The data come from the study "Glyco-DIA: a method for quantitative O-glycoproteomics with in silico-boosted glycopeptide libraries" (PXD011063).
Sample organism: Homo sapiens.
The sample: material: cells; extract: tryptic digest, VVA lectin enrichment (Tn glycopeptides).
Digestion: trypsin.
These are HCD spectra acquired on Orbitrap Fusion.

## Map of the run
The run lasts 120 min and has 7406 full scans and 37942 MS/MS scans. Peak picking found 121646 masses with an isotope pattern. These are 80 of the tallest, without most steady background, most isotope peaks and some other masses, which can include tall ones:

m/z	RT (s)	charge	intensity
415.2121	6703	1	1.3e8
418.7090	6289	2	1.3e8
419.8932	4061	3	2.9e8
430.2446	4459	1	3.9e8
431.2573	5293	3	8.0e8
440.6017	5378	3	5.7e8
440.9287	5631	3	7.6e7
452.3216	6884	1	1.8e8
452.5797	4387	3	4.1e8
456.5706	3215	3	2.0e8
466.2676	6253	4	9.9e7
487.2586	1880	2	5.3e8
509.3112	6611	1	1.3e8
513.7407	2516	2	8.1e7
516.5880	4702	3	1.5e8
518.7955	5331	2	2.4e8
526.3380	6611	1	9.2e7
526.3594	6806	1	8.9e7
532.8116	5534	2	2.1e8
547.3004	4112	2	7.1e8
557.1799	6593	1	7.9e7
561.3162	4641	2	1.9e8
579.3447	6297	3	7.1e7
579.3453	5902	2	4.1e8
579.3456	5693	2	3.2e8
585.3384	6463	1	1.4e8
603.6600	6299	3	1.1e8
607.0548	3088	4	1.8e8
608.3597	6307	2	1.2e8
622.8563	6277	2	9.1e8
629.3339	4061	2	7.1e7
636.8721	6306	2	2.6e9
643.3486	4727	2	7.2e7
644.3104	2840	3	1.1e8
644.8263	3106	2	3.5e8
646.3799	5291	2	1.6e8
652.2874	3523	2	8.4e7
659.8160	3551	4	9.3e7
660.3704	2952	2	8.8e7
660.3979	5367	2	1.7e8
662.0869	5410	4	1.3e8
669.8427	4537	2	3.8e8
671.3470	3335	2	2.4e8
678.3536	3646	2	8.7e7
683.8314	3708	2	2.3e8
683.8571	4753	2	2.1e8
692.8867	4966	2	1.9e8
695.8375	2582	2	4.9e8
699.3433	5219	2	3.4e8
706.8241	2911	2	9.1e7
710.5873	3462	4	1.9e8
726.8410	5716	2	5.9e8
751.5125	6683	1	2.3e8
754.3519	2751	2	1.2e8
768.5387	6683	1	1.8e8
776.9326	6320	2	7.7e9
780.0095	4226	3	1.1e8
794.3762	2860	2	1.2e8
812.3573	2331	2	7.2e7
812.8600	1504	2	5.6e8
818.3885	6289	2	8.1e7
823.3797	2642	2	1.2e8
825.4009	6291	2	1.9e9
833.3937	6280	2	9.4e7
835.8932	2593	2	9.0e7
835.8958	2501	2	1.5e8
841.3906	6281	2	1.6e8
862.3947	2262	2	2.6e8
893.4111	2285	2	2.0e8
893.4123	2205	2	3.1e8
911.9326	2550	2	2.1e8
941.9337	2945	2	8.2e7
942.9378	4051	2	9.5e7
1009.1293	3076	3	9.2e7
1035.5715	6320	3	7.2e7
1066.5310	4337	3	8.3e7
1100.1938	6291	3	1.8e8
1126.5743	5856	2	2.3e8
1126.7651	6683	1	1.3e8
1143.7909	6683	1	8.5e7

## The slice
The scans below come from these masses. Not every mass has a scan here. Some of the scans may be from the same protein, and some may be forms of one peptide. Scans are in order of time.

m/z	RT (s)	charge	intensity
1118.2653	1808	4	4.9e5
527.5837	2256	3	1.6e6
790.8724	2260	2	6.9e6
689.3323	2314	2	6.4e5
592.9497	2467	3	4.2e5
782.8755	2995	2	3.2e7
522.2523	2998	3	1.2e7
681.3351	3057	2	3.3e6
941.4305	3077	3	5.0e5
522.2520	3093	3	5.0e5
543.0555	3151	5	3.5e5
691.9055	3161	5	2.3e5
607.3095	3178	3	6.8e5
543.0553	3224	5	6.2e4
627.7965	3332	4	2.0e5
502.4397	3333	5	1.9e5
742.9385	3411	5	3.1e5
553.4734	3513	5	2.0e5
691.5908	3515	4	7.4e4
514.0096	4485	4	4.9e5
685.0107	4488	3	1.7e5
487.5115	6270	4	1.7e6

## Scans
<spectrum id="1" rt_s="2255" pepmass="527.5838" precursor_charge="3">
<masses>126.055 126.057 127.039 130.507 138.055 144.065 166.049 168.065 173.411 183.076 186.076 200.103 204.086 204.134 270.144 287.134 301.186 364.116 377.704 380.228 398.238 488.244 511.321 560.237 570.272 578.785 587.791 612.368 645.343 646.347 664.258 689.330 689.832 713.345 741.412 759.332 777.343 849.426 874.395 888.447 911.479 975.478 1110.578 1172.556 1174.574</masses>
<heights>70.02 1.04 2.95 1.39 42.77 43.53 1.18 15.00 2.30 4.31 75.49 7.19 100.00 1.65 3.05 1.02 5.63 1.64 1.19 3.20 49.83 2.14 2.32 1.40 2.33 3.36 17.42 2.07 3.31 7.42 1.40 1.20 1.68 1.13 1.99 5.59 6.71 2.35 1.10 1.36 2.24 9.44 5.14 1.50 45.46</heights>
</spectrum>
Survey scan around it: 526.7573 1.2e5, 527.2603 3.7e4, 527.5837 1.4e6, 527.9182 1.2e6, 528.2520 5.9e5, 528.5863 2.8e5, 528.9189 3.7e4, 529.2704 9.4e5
Match: AQSM(ox)ETLPPGK + O-linked sugar of composition HexNAc2 (+406.159 Da) (site open), probability 90%
Matched peaks: ox HexNAc at 204.086 | ox HexNAc-H2O at 186.076 | y4 at 398.238 | Y0 at 1174.574 | ox HexNAc fragment at 144.065 | ox HexNAc fragment at 138.055 | Y0(2+) at 587.791 | ox HexNAc-2H2O at 168.065 | y9 at 975.478 | b2 at 200.103 | b7 at 777.343 | y3 at 301.186 | b7-H2O at 759.332 | b2-NH3 at 183.076 | y4-H2O at 380.228 | y5 at 511.321 | y9-CH4SO at 911.479 | y9(2+) at 488.244 | y6 at 612.368 | y7 at 741.412 | Y1(2+) iso1 at 689.832 | y2 at 204.134 | int(SM(ox)E) at 364.116 | b6 at 664.258 | y8 at 888.447 | Y1(2+) at 689.330 | b7-CH4SO at 713.345 | b8 at 874.395 | b3 at 287.134

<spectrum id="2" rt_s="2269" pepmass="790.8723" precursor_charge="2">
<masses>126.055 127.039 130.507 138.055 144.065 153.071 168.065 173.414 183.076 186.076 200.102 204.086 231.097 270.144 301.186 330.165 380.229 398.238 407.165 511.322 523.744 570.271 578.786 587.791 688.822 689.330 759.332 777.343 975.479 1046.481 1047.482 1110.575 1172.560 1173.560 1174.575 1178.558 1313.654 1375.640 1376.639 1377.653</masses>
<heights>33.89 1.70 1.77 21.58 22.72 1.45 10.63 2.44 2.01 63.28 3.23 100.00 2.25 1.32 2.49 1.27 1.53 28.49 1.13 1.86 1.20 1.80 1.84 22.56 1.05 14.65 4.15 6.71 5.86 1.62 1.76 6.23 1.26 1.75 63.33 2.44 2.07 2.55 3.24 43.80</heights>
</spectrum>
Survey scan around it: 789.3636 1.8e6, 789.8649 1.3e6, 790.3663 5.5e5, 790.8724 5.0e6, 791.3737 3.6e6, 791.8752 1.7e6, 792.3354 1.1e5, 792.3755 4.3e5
Match: AQSM(ox)ETLPPGK + O-linked sugar of composition HexNAc2 (+406.159 Da) (site open), probability 90%
Matched peaks: ox HexNAc at 204.086 | Y0 at 1174.575 | ox HexNAc-H2O at 186.076 | Y1 at 1377.653 | y4 at 398.238 | ox HexNAc fragment at 144.065 | Y0(2+) at 587.791 | ox HexNAc fragment at 138.055 | Y1(2+) at 689.330 | ox HexNAc-2H2O at 168.065 | b7 at 777.343 | y9 at 975.479 | b7-H2O at 759.332 | b2 at 200.102 | y3 at 301.186 | int(ET) at 231.097 | b2-NH3 at 183.076 | y5 at 511.322 | y4-H2O at 380.229

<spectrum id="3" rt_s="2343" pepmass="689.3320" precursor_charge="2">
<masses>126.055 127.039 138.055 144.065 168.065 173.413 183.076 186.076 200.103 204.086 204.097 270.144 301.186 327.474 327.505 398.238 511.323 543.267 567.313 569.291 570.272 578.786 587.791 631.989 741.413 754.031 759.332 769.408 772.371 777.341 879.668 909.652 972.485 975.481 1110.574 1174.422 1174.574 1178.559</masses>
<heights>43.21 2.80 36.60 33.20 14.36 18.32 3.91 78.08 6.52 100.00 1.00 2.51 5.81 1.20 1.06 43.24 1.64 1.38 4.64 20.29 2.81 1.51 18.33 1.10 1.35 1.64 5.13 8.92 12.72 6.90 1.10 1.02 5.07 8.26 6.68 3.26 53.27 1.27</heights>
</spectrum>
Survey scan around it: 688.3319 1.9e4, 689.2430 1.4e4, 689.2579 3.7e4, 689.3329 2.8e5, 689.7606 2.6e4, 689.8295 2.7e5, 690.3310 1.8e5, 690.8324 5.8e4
Match: AQSM(ox)ETLPPGK with O-linked sugar of composition HexNAc1 (+203.079 Da); the site is not settled, probability 90%
Matched peaks: ox HexNAc at 204.086 | ox HexNAc-H2O at 186.076 | Y0 at 1174.574 | y4 at 398.238 | ox HexNAc fragment at 138.055 | ox HexNAc fragment at 144.065 | Y0(2+) at 587.791 | ox HexNAc-2H2O at 168.065 | y9 at 975.481 | b7 at 777.341 | b2 at 200.103 | y3 at 301.186 | b7-H2O at 759.332 | b2-NH3 at 183.076 | y5 at 511.323 | y10-H2O(2+) at 543.267 | y7 at 741.413

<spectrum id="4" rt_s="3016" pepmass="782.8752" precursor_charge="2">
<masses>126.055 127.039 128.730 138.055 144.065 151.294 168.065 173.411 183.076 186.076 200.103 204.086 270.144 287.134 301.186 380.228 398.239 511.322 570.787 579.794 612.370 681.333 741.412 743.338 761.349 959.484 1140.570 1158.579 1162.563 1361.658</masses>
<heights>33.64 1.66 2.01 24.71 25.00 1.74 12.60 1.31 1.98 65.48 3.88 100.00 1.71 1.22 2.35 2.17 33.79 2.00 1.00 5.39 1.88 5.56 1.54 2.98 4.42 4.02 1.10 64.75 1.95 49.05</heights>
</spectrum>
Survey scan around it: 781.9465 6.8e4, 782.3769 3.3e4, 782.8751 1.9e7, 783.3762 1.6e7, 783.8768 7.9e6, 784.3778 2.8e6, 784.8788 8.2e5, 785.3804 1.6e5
Match: AQSMETLPPGK with O-linked sugar of composition HexNAc2 (+406.159 Da); the site is not settled, probability 90%
Matched peaks: ox HexNAc at 204.086 | ox HexNAc-H2O at 186.076 | Y0 at 1158.579 | Y1 at 1361.658 | y4 at 398.239 | ox HexNAc fragment at 144.065 | ox HexNAc fragment at 138.055 | ox HexNAc-2H2O at 168.065 | Y1(2+) at 681.333 | Y0(2+) at 579.794 | b7 at 761.349 | y9 at 959.484 | b2 at 200.103 | b7-H2O at 743.338 | y3 at 301.186 | y4-H2O at 380.228 | y5 at 511.322 | b2-NH3 at 183.076 | y6 at 612.370 | y7 at 741.412 | b3 at 287.134

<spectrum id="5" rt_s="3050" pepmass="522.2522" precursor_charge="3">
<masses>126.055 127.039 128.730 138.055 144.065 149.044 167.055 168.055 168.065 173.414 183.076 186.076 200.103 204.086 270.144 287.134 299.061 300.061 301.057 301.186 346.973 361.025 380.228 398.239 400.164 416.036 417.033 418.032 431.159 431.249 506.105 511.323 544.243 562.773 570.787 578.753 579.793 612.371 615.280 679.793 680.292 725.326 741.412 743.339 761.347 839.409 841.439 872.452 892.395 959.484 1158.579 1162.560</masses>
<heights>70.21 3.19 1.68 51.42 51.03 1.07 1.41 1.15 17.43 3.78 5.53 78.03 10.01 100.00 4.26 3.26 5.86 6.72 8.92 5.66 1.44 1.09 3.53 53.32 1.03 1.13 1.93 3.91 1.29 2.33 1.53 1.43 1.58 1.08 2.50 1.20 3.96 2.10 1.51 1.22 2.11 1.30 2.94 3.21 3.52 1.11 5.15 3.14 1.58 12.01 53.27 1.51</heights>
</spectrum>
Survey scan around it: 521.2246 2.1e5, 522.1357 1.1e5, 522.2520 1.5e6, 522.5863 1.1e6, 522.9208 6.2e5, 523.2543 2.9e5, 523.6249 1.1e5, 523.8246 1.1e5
Match: AQSMETLPPGK and O-linked sugar of composition HexNAc2 (+406.159 Da), position not fixed by the fragments, probability 90%
Matched peaks: ox HexNAc at 204.086 | ox HexNAc-H2O at 186.076 | y4 at 398.239 | Y0 at 1158.579 | ox HexNAc fragment at 138.055 | ox HexNAc fragment at 144.065 | ox HexNAc-2H2O at 168.065 | y9 at 959.484 | b2 at 200.103 | y3 at 301.186 | b2-NH3 at 183.076 | Y0(2+) at 579.793 | y4-H2O at 380.228 | b7 at 761.347 | b3 at 287.134 | b7-H2O at 743.339 | y8 at 872.452 | y7 at 741.412 | y6 at 612.371 | y5 at 511.323 | b4-H2O at 400.164

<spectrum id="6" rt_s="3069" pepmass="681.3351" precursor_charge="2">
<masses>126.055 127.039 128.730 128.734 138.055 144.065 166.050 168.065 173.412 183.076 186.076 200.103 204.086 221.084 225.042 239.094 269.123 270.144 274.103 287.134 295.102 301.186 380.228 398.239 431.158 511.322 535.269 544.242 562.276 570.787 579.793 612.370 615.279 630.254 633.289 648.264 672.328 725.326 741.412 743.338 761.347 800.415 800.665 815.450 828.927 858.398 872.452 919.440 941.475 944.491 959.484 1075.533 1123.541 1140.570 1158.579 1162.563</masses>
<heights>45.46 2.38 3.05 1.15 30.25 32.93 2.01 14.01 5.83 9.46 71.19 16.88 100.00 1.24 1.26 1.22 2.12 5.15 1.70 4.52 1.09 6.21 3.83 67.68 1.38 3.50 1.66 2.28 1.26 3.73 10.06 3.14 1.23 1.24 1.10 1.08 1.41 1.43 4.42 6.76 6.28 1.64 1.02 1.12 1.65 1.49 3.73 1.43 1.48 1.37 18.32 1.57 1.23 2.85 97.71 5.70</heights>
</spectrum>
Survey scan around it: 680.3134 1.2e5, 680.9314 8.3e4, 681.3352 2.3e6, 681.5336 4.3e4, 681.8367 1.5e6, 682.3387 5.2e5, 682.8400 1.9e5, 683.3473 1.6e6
Match: AQSMETLPPGK + O-linked sugar of composition HexNAc1 (+203.079 Da) (site open), probability 90%
Matched peaks: ox HexNAc at 204.086 | Y0 at 1158.579 | ox HexNAc-H2O at 186.076 | y4 at 398.239 | ox HexNAc fragment at 144.065 | ox HexNAc fragment at 138.055 | y9 at 959.484 | b2 at 200.103 | ox HexNAc-2H2O at 168.065 | Y0(2+) at 579.793 | b2-NH3 at 183.076 | b7-H2O at 743.338 | b7 at 761.347 | y3 at 301.186 | b3 at 287.134 | y7 at 741.412 | y4-H2O at 380.228 | y8 at 872.452 | y5 at 511.322 | y6 at 612.370 | b3-H2O at 269.123 | y10-H2O(2+) at 535.269 | b8 at 858.398 | y9-H2O at 941.475 | b6-H2O at 630.254 | b6 at 648.264

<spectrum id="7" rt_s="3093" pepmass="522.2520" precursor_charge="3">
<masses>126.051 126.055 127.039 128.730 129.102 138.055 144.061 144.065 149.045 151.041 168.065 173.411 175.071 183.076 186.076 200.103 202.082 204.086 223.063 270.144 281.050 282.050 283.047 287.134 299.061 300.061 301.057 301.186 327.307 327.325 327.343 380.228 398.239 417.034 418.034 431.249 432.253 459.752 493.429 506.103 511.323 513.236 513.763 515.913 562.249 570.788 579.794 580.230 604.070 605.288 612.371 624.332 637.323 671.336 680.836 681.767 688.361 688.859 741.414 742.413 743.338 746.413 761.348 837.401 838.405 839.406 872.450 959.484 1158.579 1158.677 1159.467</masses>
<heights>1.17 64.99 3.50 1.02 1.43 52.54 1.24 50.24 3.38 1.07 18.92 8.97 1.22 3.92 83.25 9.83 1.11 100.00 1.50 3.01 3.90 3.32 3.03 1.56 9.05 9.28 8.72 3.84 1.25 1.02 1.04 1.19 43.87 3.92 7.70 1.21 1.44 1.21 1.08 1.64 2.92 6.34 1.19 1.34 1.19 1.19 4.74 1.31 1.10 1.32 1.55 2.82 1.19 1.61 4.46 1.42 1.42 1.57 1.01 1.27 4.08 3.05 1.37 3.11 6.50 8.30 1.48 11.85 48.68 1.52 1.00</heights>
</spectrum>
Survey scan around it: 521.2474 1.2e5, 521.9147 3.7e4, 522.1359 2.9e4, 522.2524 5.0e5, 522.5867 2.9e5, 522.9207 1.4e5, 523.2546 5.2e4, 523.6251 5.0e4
Match: AQSMETLPPGK, carrying O-linked sugar of composition HexNAc2 (+406.159 Da) at an undetermined site, probability 90%
Matched peaks: ox HexNAc at 204.086 | ox HexNAc-H2O at 186.076 | ox HexNAc fragment at 138.055 | ox HexNAc fragment at 144.065 | Y0 at 1158.579 | y4 at 398.239 | ox HexNAc-2H2O at 168.065 | y9 at 959.484 | b2 at 200.103 | Y0(2+) at 579.794 | b7-H2O at 743.338 | b2-NH3 at 183.076 | y3 at 301.186 | y5 at 511.323 | b3 at 287.134 | y6 at 612.371 | y8 at 872.450 | y1-H2O at 129.102 | b7 at 761.348 | y4-H2O at 380.228 | y7 at 741.414

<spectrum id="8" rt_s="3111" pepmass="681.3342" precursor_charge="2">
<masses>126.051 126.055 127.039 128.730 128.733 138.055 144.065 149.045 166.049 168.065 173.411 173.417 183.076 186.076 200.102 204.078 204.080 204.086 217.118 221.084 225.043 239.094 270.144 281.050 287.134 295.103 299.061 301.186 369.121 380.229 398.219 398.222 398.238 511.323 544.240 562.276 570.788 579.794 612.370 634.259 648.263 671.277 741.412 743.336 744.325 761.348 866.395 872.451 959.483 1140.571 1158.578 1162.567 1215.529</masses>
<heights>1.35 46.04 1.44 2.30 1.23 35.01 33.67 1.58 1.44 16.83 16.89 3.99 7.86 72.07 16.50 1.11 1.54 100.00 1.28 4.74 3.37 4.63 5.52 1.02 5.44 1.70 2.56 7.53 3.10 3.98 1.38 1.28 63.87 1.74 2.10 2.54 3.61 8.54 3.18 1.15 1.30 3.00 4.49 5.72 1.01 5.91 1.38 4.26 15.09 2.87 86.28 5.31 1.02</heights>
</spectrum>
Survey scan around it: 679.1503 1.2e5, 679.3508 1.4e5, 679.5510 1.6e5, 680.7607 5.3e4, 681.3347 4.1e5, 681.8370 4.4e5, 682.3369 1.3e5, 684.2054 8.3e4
Match: AQSMETLPPGK + O-linked sugar of composition HexNAc1 (+203.079 Da) (site open), probability 90%
Matched peaks: ox HexNAc at 204.086 | Y0 at 1158.578 | ox HexNAc-H2O at 186.076 | y4 at 398.238 | ox HexNAc fragment at 138.055 | ox HexNAc fragment at 144.065 | ox HexNAc-2H2O at 168.065 | b2 at 200.102 | y9 at 959.483 | Y0(2+) at 579.794 | b2-NH3 at 183.076 | y3 at 301.186 | b7 at 761.348 | b7-H2O at 743.336 | b3 at 287.134 | y7 at 741.412 | y8 at 872.451 | y4-H2O at 380.229 | y6 at 612.370 | y5 at 511.323 | b6 at 648.263 | b7-NH3 at 744.325

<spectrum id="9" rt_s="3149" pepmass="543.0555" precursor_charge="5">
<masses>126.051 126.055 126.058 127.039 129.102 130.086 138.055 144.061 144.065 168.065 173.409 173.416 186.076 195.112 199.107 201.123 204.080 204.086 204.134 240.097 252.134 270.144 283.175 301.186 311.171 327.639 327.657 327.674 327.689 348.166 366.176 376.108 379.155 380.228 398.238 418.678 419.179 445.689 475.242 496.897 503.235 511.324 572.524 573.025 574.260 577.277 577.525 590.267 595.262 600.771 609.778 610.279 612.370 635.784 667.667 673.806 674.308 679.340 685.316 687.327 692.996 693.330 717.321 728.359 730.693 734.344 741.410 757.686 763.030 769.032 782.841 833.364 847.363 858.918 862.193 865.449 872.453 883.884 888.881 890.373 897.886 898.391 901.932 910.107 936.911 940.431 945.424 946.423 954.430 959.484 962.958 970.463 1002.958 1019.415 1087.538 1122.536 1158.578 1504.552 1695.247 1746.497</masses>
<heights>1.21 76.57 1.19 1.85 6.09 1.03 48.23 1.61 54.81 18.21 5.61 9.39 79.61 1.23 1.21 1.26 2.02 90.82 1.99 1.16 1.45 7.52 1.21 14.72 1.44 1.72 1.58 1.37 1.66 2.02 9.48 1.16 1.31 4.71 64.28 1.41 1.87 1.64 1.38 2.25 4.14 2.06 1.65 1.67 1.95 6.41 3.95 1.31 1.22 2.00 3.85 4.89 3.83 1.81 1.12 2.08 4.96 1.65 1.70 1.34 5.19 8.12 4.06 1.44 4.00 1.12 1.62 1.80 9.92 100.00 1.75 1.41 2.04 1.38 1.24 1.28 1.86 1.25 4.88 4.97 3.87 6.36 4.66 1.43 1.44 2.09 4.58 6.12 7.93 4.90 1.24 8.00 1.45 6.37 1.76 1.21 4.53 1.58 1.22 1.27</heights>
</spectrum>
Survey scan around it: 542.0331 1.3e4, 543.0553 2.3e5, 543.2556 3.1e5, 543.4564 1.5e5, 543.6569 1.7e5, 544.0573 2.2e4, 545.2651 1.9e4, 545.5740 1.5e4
Match: DLHHSNGEEKAQSMETLPPGK and O-linked sugar of composition HexNAc2 (+406.159 Da), position not fixed by the fragments, probability 90%
Matched peaks: Y0(3+) at 769.032 | ox HexNAc at 204.086 | ox HexNAc-H2O at 186.076 | y4 at 398.238 | ox HexNAc fragment at 144.065 | ox HexNAc fragment at 138.055 | ox HexNAc-2H2O at 168.065 | y3 at 301.186 | b3 at 366.176 | y19(3+) iso1 at 693.330 | y18(2+) at 970.463 | b17(2+) at 954.430 | b9 at 1019.415 | b16(2+) iso1 at 898.391 | y1-H2O at 129.102 | y19(3+) at 692.996 | b8 at 890.373 | y9 at 959.484 | b11(2+) iso1 at 610.279 | b16-H2O(2+) at 888.881 | y4-H2O at 380.228 | y17(2+) at 901.932 | b17-H2O(2+) at 945.424 | y11 at 1158.578 | b4 at 503.235 | b13(2+) at 717.321 | y20(3+) at 730.693 | b16(2+) at 897.886 | b11(2+) at 609.778 | y6 at 612.370 | b12(2+) at 673.806 | y5 at 511.324 | b15(2+) at 847.363 | b3-H2O at 348.166 | b11-H2O(2+) at 600.771 | y2 at 204.134 | b10(2+) at 574.260 | y8 at 872.453 | y10 at 1087.538 | b14(2+) at 782.841 | b8(2+) at 445.689 | y7 at 741.410 | b18(2+) at 1002.958 | int(PPG) at 252.134 | a4 at 475.242 | b5 at 590.267 | a2 at 201.123 | int(PP) at 195.112 | y3-H2O at 283.175 | y1-NH3 at 130.086

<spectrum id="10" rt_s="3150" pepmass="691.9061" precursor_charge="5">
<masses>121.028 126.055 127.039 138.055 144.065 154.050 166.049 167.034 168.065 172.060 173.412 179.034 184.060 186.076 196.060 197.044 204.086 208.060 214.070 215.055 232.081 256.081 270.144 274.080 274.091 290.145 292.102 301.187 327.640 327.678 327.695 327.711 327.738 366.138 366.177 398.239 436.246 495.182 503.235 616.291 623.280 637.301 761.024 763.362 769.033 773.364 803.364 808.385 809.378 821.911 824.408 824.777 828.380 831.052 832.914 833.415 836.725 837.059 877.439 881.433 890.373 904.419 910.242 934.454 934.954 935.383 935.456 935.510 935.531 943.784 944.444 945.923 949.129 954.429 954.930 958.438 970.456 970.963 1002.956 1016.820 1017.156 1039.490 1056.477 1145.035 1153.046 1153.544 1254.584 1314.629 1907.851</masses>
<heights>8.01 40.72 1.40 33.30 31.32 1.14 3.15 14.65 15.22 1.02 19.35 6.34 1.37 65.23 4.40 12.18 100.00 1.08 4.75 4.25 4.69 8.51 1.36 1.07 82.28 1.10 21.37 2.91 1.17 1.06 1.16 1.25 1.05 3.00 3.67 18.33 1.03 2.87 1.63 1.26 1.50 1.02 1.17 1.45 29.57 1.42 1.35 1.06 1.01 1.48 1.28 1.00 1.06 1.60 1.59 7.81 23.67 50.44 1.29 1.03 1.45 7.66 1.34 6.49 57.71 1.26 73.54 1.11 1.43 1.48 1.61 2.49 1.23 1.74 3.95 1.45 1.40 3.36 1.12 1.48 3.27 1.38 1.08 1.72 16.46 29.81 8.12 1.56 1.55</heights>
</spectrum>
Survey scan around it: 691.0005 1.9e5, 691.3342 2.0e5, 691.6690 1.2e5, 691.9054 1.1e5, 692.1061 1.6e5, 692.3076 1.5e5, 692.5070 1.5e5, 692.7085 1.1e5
Match: not identified

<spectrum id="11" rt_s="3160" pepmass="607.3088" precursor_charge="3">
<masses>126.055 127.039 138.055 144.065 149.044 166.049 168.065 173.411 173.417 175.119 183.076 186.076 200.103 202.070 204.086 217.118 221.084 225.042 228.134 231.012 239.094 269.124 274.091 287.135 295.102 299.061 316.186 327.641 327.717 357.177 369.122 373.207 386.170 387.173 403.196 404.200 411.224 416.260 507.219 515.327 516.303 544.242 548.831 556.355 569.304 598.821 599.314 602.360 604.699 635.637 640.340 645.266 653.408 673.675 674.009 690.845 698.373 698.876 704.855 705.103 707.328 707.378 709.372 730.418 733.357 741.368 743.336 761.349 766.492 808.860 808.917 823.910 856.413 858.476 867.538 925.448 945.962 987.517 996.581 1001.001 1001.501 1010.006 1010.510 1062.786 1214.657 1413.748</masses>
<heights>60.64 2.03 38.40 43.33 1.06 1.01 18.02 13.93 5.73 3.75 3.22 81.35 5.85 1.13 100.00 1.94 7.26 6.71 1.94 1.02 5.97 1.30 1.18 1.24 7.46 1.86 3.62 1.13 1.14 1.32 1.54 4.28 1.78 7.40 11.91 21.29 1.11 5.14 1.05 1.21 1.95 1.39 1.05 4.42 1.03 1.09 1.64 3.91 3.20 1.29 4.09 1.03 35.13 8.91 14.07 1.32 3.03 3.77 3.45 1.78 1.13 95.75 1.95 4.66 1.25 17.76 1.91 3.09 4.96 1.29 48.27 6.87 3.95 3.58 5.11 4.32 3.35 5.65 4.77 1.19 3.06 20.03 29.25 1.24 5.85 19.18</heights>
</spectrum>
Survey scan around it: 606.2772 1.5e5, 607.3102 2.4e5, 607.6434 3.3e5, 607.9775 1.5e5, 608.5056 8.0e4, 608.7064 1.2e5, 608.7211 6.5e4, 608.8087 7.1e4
Match: AQSMETLPPGKVR + O-linked sugar of composition HexNAc2 (+406.159 Da) (site open), probability 90%
Matched peaks: ox HexNAc at 204.086 | Y0(2+) at 707.378 | ox HexNAc-H2O at 186.076 | Y1(2+) at 808.917 | ox HexNAc fragment at 144.065 | ox HexNAc fragment at 138.055 | y6 at 653.408 | Y0 at 1413.748 | ox HexNAc-2H2O at 168.065 | y11 at 1214.657 | b2 at 200.103 | y8 at 867.538 | y7 at 766.492 | y9 at 996.581 | y5 at 556.355 | y1 at 175.119 | b2-NH3 at 183.076 | b7 at 761.349 | b7-H2O at 743.336 | y11-NH3(2+) at 599.314 | b3-H2O at 269.124 | a7 at 733.357 | b3 at 287.135 | y11-H2O(2+) at 598.821

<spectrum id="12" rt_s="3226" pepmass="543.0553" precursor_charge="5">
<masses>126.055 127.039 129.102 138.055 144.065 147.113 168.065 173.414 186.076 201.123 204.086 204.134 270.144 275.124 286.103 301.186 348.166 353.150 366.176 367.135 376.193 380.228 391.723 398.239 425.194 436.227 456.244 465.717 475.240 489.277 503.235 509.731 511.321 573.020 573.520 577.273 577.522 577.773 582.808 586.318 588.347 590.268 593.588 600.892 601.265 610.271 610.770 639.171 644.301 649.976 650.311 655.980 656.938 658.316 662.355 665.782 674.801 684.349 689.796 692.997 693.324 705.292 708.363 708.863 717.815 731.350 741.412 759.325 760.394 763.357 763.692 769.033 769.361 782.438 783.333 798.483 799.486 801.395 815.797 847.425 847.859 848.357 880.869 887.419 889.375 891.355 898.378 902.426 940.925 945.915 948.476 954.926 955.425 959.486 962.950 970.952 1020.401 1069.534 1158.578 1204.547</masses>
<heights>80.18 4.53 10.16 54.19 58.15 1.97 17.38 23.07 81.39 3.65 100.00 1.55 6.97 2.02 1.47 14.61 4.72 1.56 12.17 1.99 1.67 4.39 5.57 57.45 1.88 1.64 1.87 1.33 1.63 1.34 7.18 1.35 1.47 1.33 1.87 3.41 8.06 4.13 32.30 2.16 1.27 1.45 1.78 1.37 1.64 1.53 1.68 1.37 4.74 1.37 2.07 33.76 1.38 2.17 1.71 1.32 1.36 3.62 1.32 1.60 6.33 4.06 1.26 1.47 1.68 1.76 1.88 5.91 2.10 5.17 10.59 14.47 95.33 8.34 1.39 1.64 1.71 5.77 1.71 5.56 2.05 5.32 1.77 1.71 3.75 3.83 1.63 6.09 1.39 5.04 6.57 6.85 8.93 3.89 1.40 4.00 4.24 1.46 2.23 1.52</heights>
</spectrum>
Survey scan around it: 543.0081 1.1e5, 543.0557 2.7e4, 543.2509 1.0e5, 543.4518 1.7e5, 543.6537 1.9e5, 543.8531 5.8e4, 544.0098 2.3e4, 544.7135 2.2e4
Match: DLHHSNGEEKAQSMETLPPGK and O-linked sugar of composition HexNAc2 (+406.159 Da), position not fixed by the fragments, probability 90%
Matched peaks: ox HexNAc at 204.086 | ox HexNAc-H2O at 186.076 | ox HexNAc fragment at 144.065 | y4 at 398.239 | ox HexNAc fragment at 138.055 | ox HexNAc-2H2O at 168.065 | y3 at 301.186 | Y0(3+) at 769.033 | b3 at 366.176 | y1-H2O at 129.102 | b4 at 503.235 | y15(2+) at 801.395 | b17-NH3(2+) at 945.915 | b3-H2O at 348.166 | y4-H2O at 380.228 | y9 at 959.486 | b16-NH3(2+) at 889.375 | a2 at 201.123 | y11 at 1158.578 | int(HH) at 275.124 | y1 at 147.113 | y7 at 741.412 | b11-NH3(2+) at 601.265 | a4 at 475.240 | y19(3+) at 692.997 | y2 at 204.134 | y5 at 511.321 | y13(2+) iso1 at 708.863 | y10-H2O at 1069.534 | b5 at 590.268 | y13(2+) at 708.363

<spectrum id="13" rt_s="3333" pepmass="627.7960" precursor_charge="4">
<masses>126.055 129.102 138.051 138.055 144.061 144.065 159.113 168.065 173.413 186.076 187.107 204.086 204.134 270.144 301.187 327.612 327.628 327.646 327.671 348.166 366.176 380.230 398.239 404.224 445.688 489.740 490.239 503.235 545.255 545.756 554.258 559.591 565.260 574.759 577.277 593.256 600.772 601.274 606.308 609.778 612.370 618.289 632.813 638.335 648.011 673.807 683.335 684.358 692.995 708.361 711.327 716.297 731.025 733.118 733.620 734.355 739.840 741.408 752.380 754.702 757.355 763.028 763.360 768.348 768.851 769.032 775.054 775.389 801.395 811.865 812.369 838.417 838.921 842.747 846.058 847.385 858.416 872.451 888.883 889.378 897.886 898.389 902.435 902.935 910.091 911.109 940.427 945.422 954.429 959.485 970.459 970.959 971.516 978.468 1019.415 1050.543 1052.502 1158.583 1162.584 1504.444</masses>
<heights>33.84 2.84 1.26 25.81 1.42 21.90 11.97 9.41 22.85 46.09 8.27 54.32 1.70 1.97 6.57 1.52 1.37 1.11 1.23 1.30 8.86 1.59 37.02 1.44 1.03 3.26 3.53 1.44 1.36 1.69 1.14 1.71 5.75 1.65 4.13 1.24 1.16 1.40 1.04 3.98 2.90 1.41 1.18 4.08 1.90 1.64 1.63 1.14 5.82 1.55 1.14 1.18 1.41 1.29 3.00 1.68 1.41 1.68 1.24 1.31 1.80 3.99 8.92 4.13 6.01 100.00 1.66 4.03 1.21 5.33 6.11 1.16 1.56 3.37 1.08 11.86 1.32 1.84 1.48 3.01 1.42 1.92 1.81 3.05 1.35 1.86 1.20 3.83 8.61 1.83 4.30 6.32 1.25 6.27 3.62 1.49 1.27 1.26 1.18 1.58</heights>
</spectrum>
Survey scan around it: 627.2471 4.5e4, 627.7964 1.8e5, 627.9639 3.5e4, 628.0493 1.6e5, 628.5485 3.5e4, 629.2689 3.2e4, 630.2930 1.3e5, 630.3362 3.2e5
Match: DLHHSNGEEKAQSMETLPPGK with O-linked sugar of composition HexNAc1 (+203.079 Da) (unlocalised), probability 90%
Matched peaks: Y0(3+) at 769.032 | ox HexNAc at 204.086 | ox HexNAc-H2O at 186.076 | y4 at 398.239 | ox HexNAc fragment at 138.055 | ox HexNAc fragment at 144.065 | ox HexNAc-2H2O at 168.065 | b3 at 366.176 | b17(2+) at 954.429 | y2-NH3 at 187.107 | y3 at 301.187 | y18(2+) iso1 at 970.959 | y19(3+) at 692.995 | y18(2+) at 970.459 | b11(2+) at 609.778 | b17-H2O(2+) at 945.422 | b9 at 1019.415 | b16-NH3(2+) at 889.378 | y6 at 612.370 | y1-H2O at 129.102 | b16(2+) iso1 at 898.389 | y8 at 872.451 | y9 at 959.485 | y2 at 204.134 | y7 at 741.408 | b12(2+) at 673.807 | y4-H2O at 380.230 | y13(2+) at 708.361 | b16-H2O(2+) at 888.883 | b4 at 503.235 | b16(2+) at 897.886 | b11-H2O(2+) iso1 at 601.274 | y16(2+) at 858.416 | b3-H2O at 348.166 | y11 at 1158.583 | y15(2+) at 801.395 | b11-H2O(2+) at 600.772 | b8(2+) at 445.688

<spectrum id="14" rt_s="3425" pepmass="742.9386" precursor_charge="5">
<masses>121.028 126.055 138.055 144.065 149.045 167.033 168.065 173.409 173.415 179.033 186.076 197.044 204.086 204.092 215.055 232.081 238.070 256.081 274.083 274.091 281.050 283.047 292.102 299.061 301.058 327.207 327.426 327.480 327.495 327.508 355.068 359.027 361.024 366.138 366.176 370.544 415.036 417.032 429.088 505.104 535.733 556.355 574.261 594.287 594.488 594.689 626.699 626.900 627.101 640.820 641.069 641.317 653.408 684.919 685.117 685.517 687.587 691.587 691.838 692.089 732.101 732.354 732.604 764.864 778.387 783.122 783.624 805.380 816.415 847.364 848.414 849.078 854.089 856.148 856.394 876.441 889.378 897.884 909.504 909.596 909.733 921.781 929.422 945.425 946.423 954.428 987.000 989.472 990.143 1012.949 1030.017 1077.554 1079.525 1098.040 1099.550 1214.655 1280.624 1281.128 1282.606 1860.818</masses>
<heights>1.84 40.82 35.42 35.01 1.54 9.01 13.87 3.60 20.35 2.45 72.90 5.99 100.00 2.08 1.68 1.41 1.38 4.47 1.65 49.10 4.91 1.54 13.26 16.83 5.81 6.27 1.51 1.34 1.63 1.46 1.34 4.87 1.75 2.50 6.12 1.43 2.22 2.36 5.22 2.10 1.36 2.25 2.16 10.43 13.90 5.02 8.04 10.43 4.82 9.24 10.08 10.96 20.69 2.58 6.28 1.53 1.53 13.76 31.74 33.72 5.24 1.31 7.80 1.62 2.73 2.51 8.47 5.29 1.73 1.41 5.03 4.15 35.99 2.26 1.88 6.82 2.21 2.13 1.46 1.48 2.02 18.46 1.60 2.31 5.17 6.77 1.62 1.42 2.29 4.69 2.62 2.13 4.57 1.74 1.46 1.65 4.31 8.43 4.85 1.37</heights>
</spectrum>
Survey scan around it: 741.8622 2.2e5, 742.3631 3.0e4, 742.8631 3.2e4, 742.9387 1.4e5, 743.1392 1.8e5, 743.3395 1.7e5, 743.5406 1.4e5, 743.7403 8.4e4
Match: no reliable match

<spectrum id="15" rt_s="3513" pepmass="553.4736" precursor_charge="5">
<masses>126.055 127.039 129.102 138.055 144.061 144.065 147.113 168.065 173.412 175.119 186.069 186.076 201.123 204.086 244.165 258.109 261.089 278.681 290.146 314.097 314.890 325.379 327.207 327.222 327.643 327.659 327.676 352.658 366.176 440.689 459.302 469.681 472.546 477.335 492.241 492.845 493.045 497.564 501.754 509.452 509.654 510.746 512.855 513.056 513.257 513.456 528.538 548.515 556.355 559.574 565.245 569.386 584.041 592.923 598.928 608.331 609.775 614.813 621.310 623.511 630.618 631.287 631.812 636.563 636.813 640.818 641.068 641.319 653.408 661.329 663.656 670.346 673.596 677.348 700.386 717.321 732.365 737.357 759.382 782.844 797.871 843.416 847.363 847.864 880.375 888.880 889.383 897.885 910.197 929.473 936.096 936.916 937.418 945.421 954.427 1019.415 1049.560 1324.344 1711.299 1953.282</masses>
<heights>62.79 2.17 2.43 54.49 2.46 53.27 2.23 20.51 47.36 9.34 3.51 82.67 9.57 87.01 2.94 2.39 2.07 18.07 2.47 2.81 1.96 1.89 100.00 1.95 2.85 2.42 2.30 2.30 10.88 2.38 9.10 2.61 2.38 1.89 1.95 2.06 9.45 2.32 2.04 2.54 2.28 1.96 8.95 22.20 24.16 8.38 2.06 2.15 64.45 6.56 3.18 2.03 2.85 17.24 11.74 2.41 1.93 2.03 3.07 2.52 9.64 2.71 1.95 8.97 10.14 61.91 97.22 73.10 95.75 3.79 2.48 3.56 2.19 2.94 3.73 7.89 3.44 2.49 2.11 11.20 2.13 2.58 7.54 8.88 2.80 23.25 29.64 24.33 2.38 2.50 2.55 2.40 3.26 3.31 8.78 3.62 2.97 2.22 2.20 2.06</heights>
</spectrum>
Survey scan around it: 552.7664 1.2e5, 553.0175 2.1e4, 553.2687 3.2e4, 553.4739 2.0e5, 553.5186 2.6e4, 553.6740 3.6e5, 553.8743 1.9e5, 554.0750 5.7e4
Match: DLHHSNGEEKAQSMETLPPGKVR, carrying O-linked sugar of composition HexNAc1 (+203.079 Da) at an undetermined site, probability 90%
Matched peaks: y6(2+) at 327.207 | Y0(4+) iso1 at 641.068 | y6 at 653.408 | ox HexNAc at 204.086 | ox HexNAc-H2O at 186.076 | Y0(4+) iso2 at 641.319 | y5 at 556.355 | Y0(4+) at 640.818 | ox HexNAc fragment at 138.055 | ox HexNAc fragment at 144.065 | b16-H2O(2+) iso1 at 889.383 | b16(2+) at 897.885 | Y0(5+) iso2 at 513.257 | b16-H2O(2+) at 888.880 | Y0(5+) iso1 at 513.056 | ox HexNAc-2H2O at 168.065 | y5(2+) at 278.681 | b16(3+) at 598.928 | b14(2+) at 782.844 | b3 at 366.176 | a2 at 201.123 | y1 at 175.119 | y4 at 459.302 | Y0(5+) at 512.855 | b15(2+) iso1 at 847.864 | b17(2+) at 954.427 | Y0(5+) iso3 at 513.456 | b13(2+) at 717.321 | b15(2+) at 847.363 | b9 at 1019.415 | y20(3+) at 732.365 | b17-H2O(2+) at 945.421 | b15(3+) at 565.245 | b6(2+) at 352.658 | int(ME) at 261.089 | b11(2+) at 609.775

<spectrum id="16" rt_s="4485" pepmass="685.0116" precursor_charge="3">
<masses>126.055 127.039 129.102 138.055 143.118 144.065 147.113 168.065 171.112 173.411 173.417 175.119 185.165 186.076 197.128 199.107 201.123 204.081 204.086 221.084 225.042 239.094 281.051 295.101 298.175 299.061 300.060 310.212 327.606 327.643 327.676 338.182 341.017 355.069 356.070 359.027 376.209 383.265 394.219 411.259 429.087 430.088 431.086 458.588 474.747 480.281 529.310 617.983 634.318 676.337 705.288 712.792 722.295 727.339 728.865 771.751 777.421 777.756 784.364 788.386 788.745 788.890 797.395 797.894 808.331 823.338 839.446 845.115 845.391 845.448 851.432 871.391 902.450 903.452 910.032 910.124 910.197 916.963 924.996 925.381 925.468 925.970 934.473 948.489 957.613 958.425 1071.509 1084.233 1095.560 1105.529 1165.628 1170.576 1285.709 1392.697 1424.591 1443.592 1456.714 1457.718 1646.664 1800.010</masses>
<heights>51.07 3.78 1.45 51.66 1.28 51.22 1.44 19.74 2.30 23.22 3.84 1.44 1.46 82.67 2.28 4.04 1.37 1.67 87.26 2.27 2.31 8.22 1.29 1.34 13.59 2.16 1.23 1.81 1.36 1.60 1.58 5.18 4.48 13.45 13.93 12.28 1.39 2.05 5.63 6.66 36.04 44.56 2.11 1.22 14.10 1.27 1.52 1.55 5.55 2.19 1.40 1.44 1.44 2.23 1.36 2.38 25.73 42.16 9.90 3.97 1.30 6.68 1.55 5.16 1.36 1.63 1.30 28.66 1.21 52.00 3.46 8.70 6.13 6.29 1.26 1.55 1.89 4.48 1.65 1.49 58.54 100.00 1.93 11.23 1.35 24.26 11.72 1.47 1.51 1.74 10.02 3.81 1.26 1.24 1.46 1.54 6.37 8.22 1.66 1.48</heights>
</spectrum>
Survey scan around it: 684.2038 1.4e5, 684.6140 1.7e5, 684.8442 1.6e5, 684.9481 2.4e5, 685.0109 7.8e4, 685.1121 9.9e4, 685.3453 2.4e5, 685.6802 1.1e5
Match: KQHPYTFPGGSGTVFAR plus O-linked sugar of composition HexNAc1 (+203.079 Da), site not determined, probability 90%
Matched peaks: Y0(2+) iso1 at 925.970 | ox HexNAc at 204.086 | ox HexNAc-H2O at 186.076 | Y0(2+) at 925.468 | ox HexNAc fragment at 138.055 | ox HexNAc fragment at 144.065 | ox HexNAc-2H2O at 168.065 | y10(2+) at 474.747 | y10 at 948.489 | b14 at 1457.718 | y15-NH3(2+) at 788.890 | y14 at 1456.714 | b7 iso1 at 903.452 | b7 at 902.450 | b3 at 394.219 | y15-H2O(2+) at 788.386 | y9 at 851.432 | b5(2+) at 327.676 | y15(2+) at 797.395 | y11 at 1095.560 | y1 at 175.119 | b3-H2O at 376.209 | y14(2+) at 728.865

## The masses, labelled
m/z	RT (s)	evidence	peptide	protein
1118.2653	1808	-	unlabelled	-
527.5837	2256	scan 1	AQSM(ox)ETLPPGK + O-linked sugar of composition HexNAc2 (+406.159 Da) (site open)	GALNT2
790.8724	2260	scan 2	AQSM(ox)ETLPPGK and O-linked sugar of composition HexNAc2 (+406.159 Da), position not fixed by the fragments	GALNT2
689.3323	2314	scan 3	AQSM(ox)ETLPPGK, carrying O-linked sugar of composition HexNAc1 (+203.079 Da) at an undetermined site	GALNT2
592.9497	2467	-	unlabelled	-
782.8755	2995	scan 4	AQSMETLPPGK plus O-linked sugar of composition HexNAc2 (+406.159 Da), site not determined	GALNT2
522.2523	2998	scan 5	AQSMETLPPGK and O-linked sugar of composition HexNAc2 (+406.159 Da), position not fixed by the fragments	GALNT2
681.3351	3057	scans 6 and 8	AQSMETLPPGK and O-linked sugar of composition HexNAc1 (+203.079 Da), position not fixed by the fragments	GALNT2
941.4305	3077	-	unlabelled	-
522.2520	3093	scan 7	AQSMETLPPGK plus O-linked sugar of composition HexNAc2 (+406.159 Da), site not determined	GALNT2
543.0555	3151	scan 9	DLHHSNGEEKAQSMETLPPGK with O-linked sugar of composition HexNAc2 (+406.159 Da) (unlocalised)	GALNT2
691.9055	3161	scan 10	unlabelled	-
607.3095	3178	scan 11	AQSMETLPPGKVR with O-linked sugar of composition HexNAc2 (+406.159 Da); the site is not settled	GALNT2
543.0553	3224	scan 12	DLHHSNGEEKAQSMETLPPGK, carrying O-linked sugar of composition HexNAc2 (+406.159 Da) at an undetermined site	GALNT2
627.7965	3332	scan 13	DLHHSNGEEKAQSMETLPPGK + O-linked sugar of composition HexNAc1 (+203.079 Da) (site open)	GALNT2
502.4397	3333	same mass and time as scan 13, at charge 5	DLHHSNGEEKAQSMETLPPGK + O-linked sugar of composition HexNAc1 (+203.079 Da) (site open)	GALNT2
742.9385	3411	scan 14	unlabelled	-
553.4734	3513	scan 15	DLHHSNGEEKAQSMETLPPGKVR and O-linked sugar of composition HexNAc1 (+203.079 Da), position not fixed by the fragments	GALNT2
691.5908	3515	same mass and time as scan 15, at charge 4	DLHHSNGEEKAQSMETLPPGKVR, carrying O-linked sugar of composition HexNAc1 (+203.079 Da) at an undetermined site	GALNT2
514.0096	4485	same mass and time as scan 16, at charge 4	KQHPYTFPGGSGTVFAR, carrying O-linked sugar of composition HexNAc1 (+203.079 Da) at an undetermined site	GALNT2
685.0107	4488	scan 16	KQHPYTFPGGSGTVFAR + O-linked sugar of composition HexNAc1 (+203.079 Da) (site open)	GALNT2
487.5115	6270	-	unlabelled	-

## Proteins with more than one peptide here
- Scans 1, 2, 3, 4, 5, 6, 7, 8, 9, 11, 12, 13, 15 and 16: 5 peptides of Polypeptide N-acetylgalactosaminyltransferase 2 (GALNT2, Q10471). These scans cover residues 55-77 and 363-379 of its 571 residues.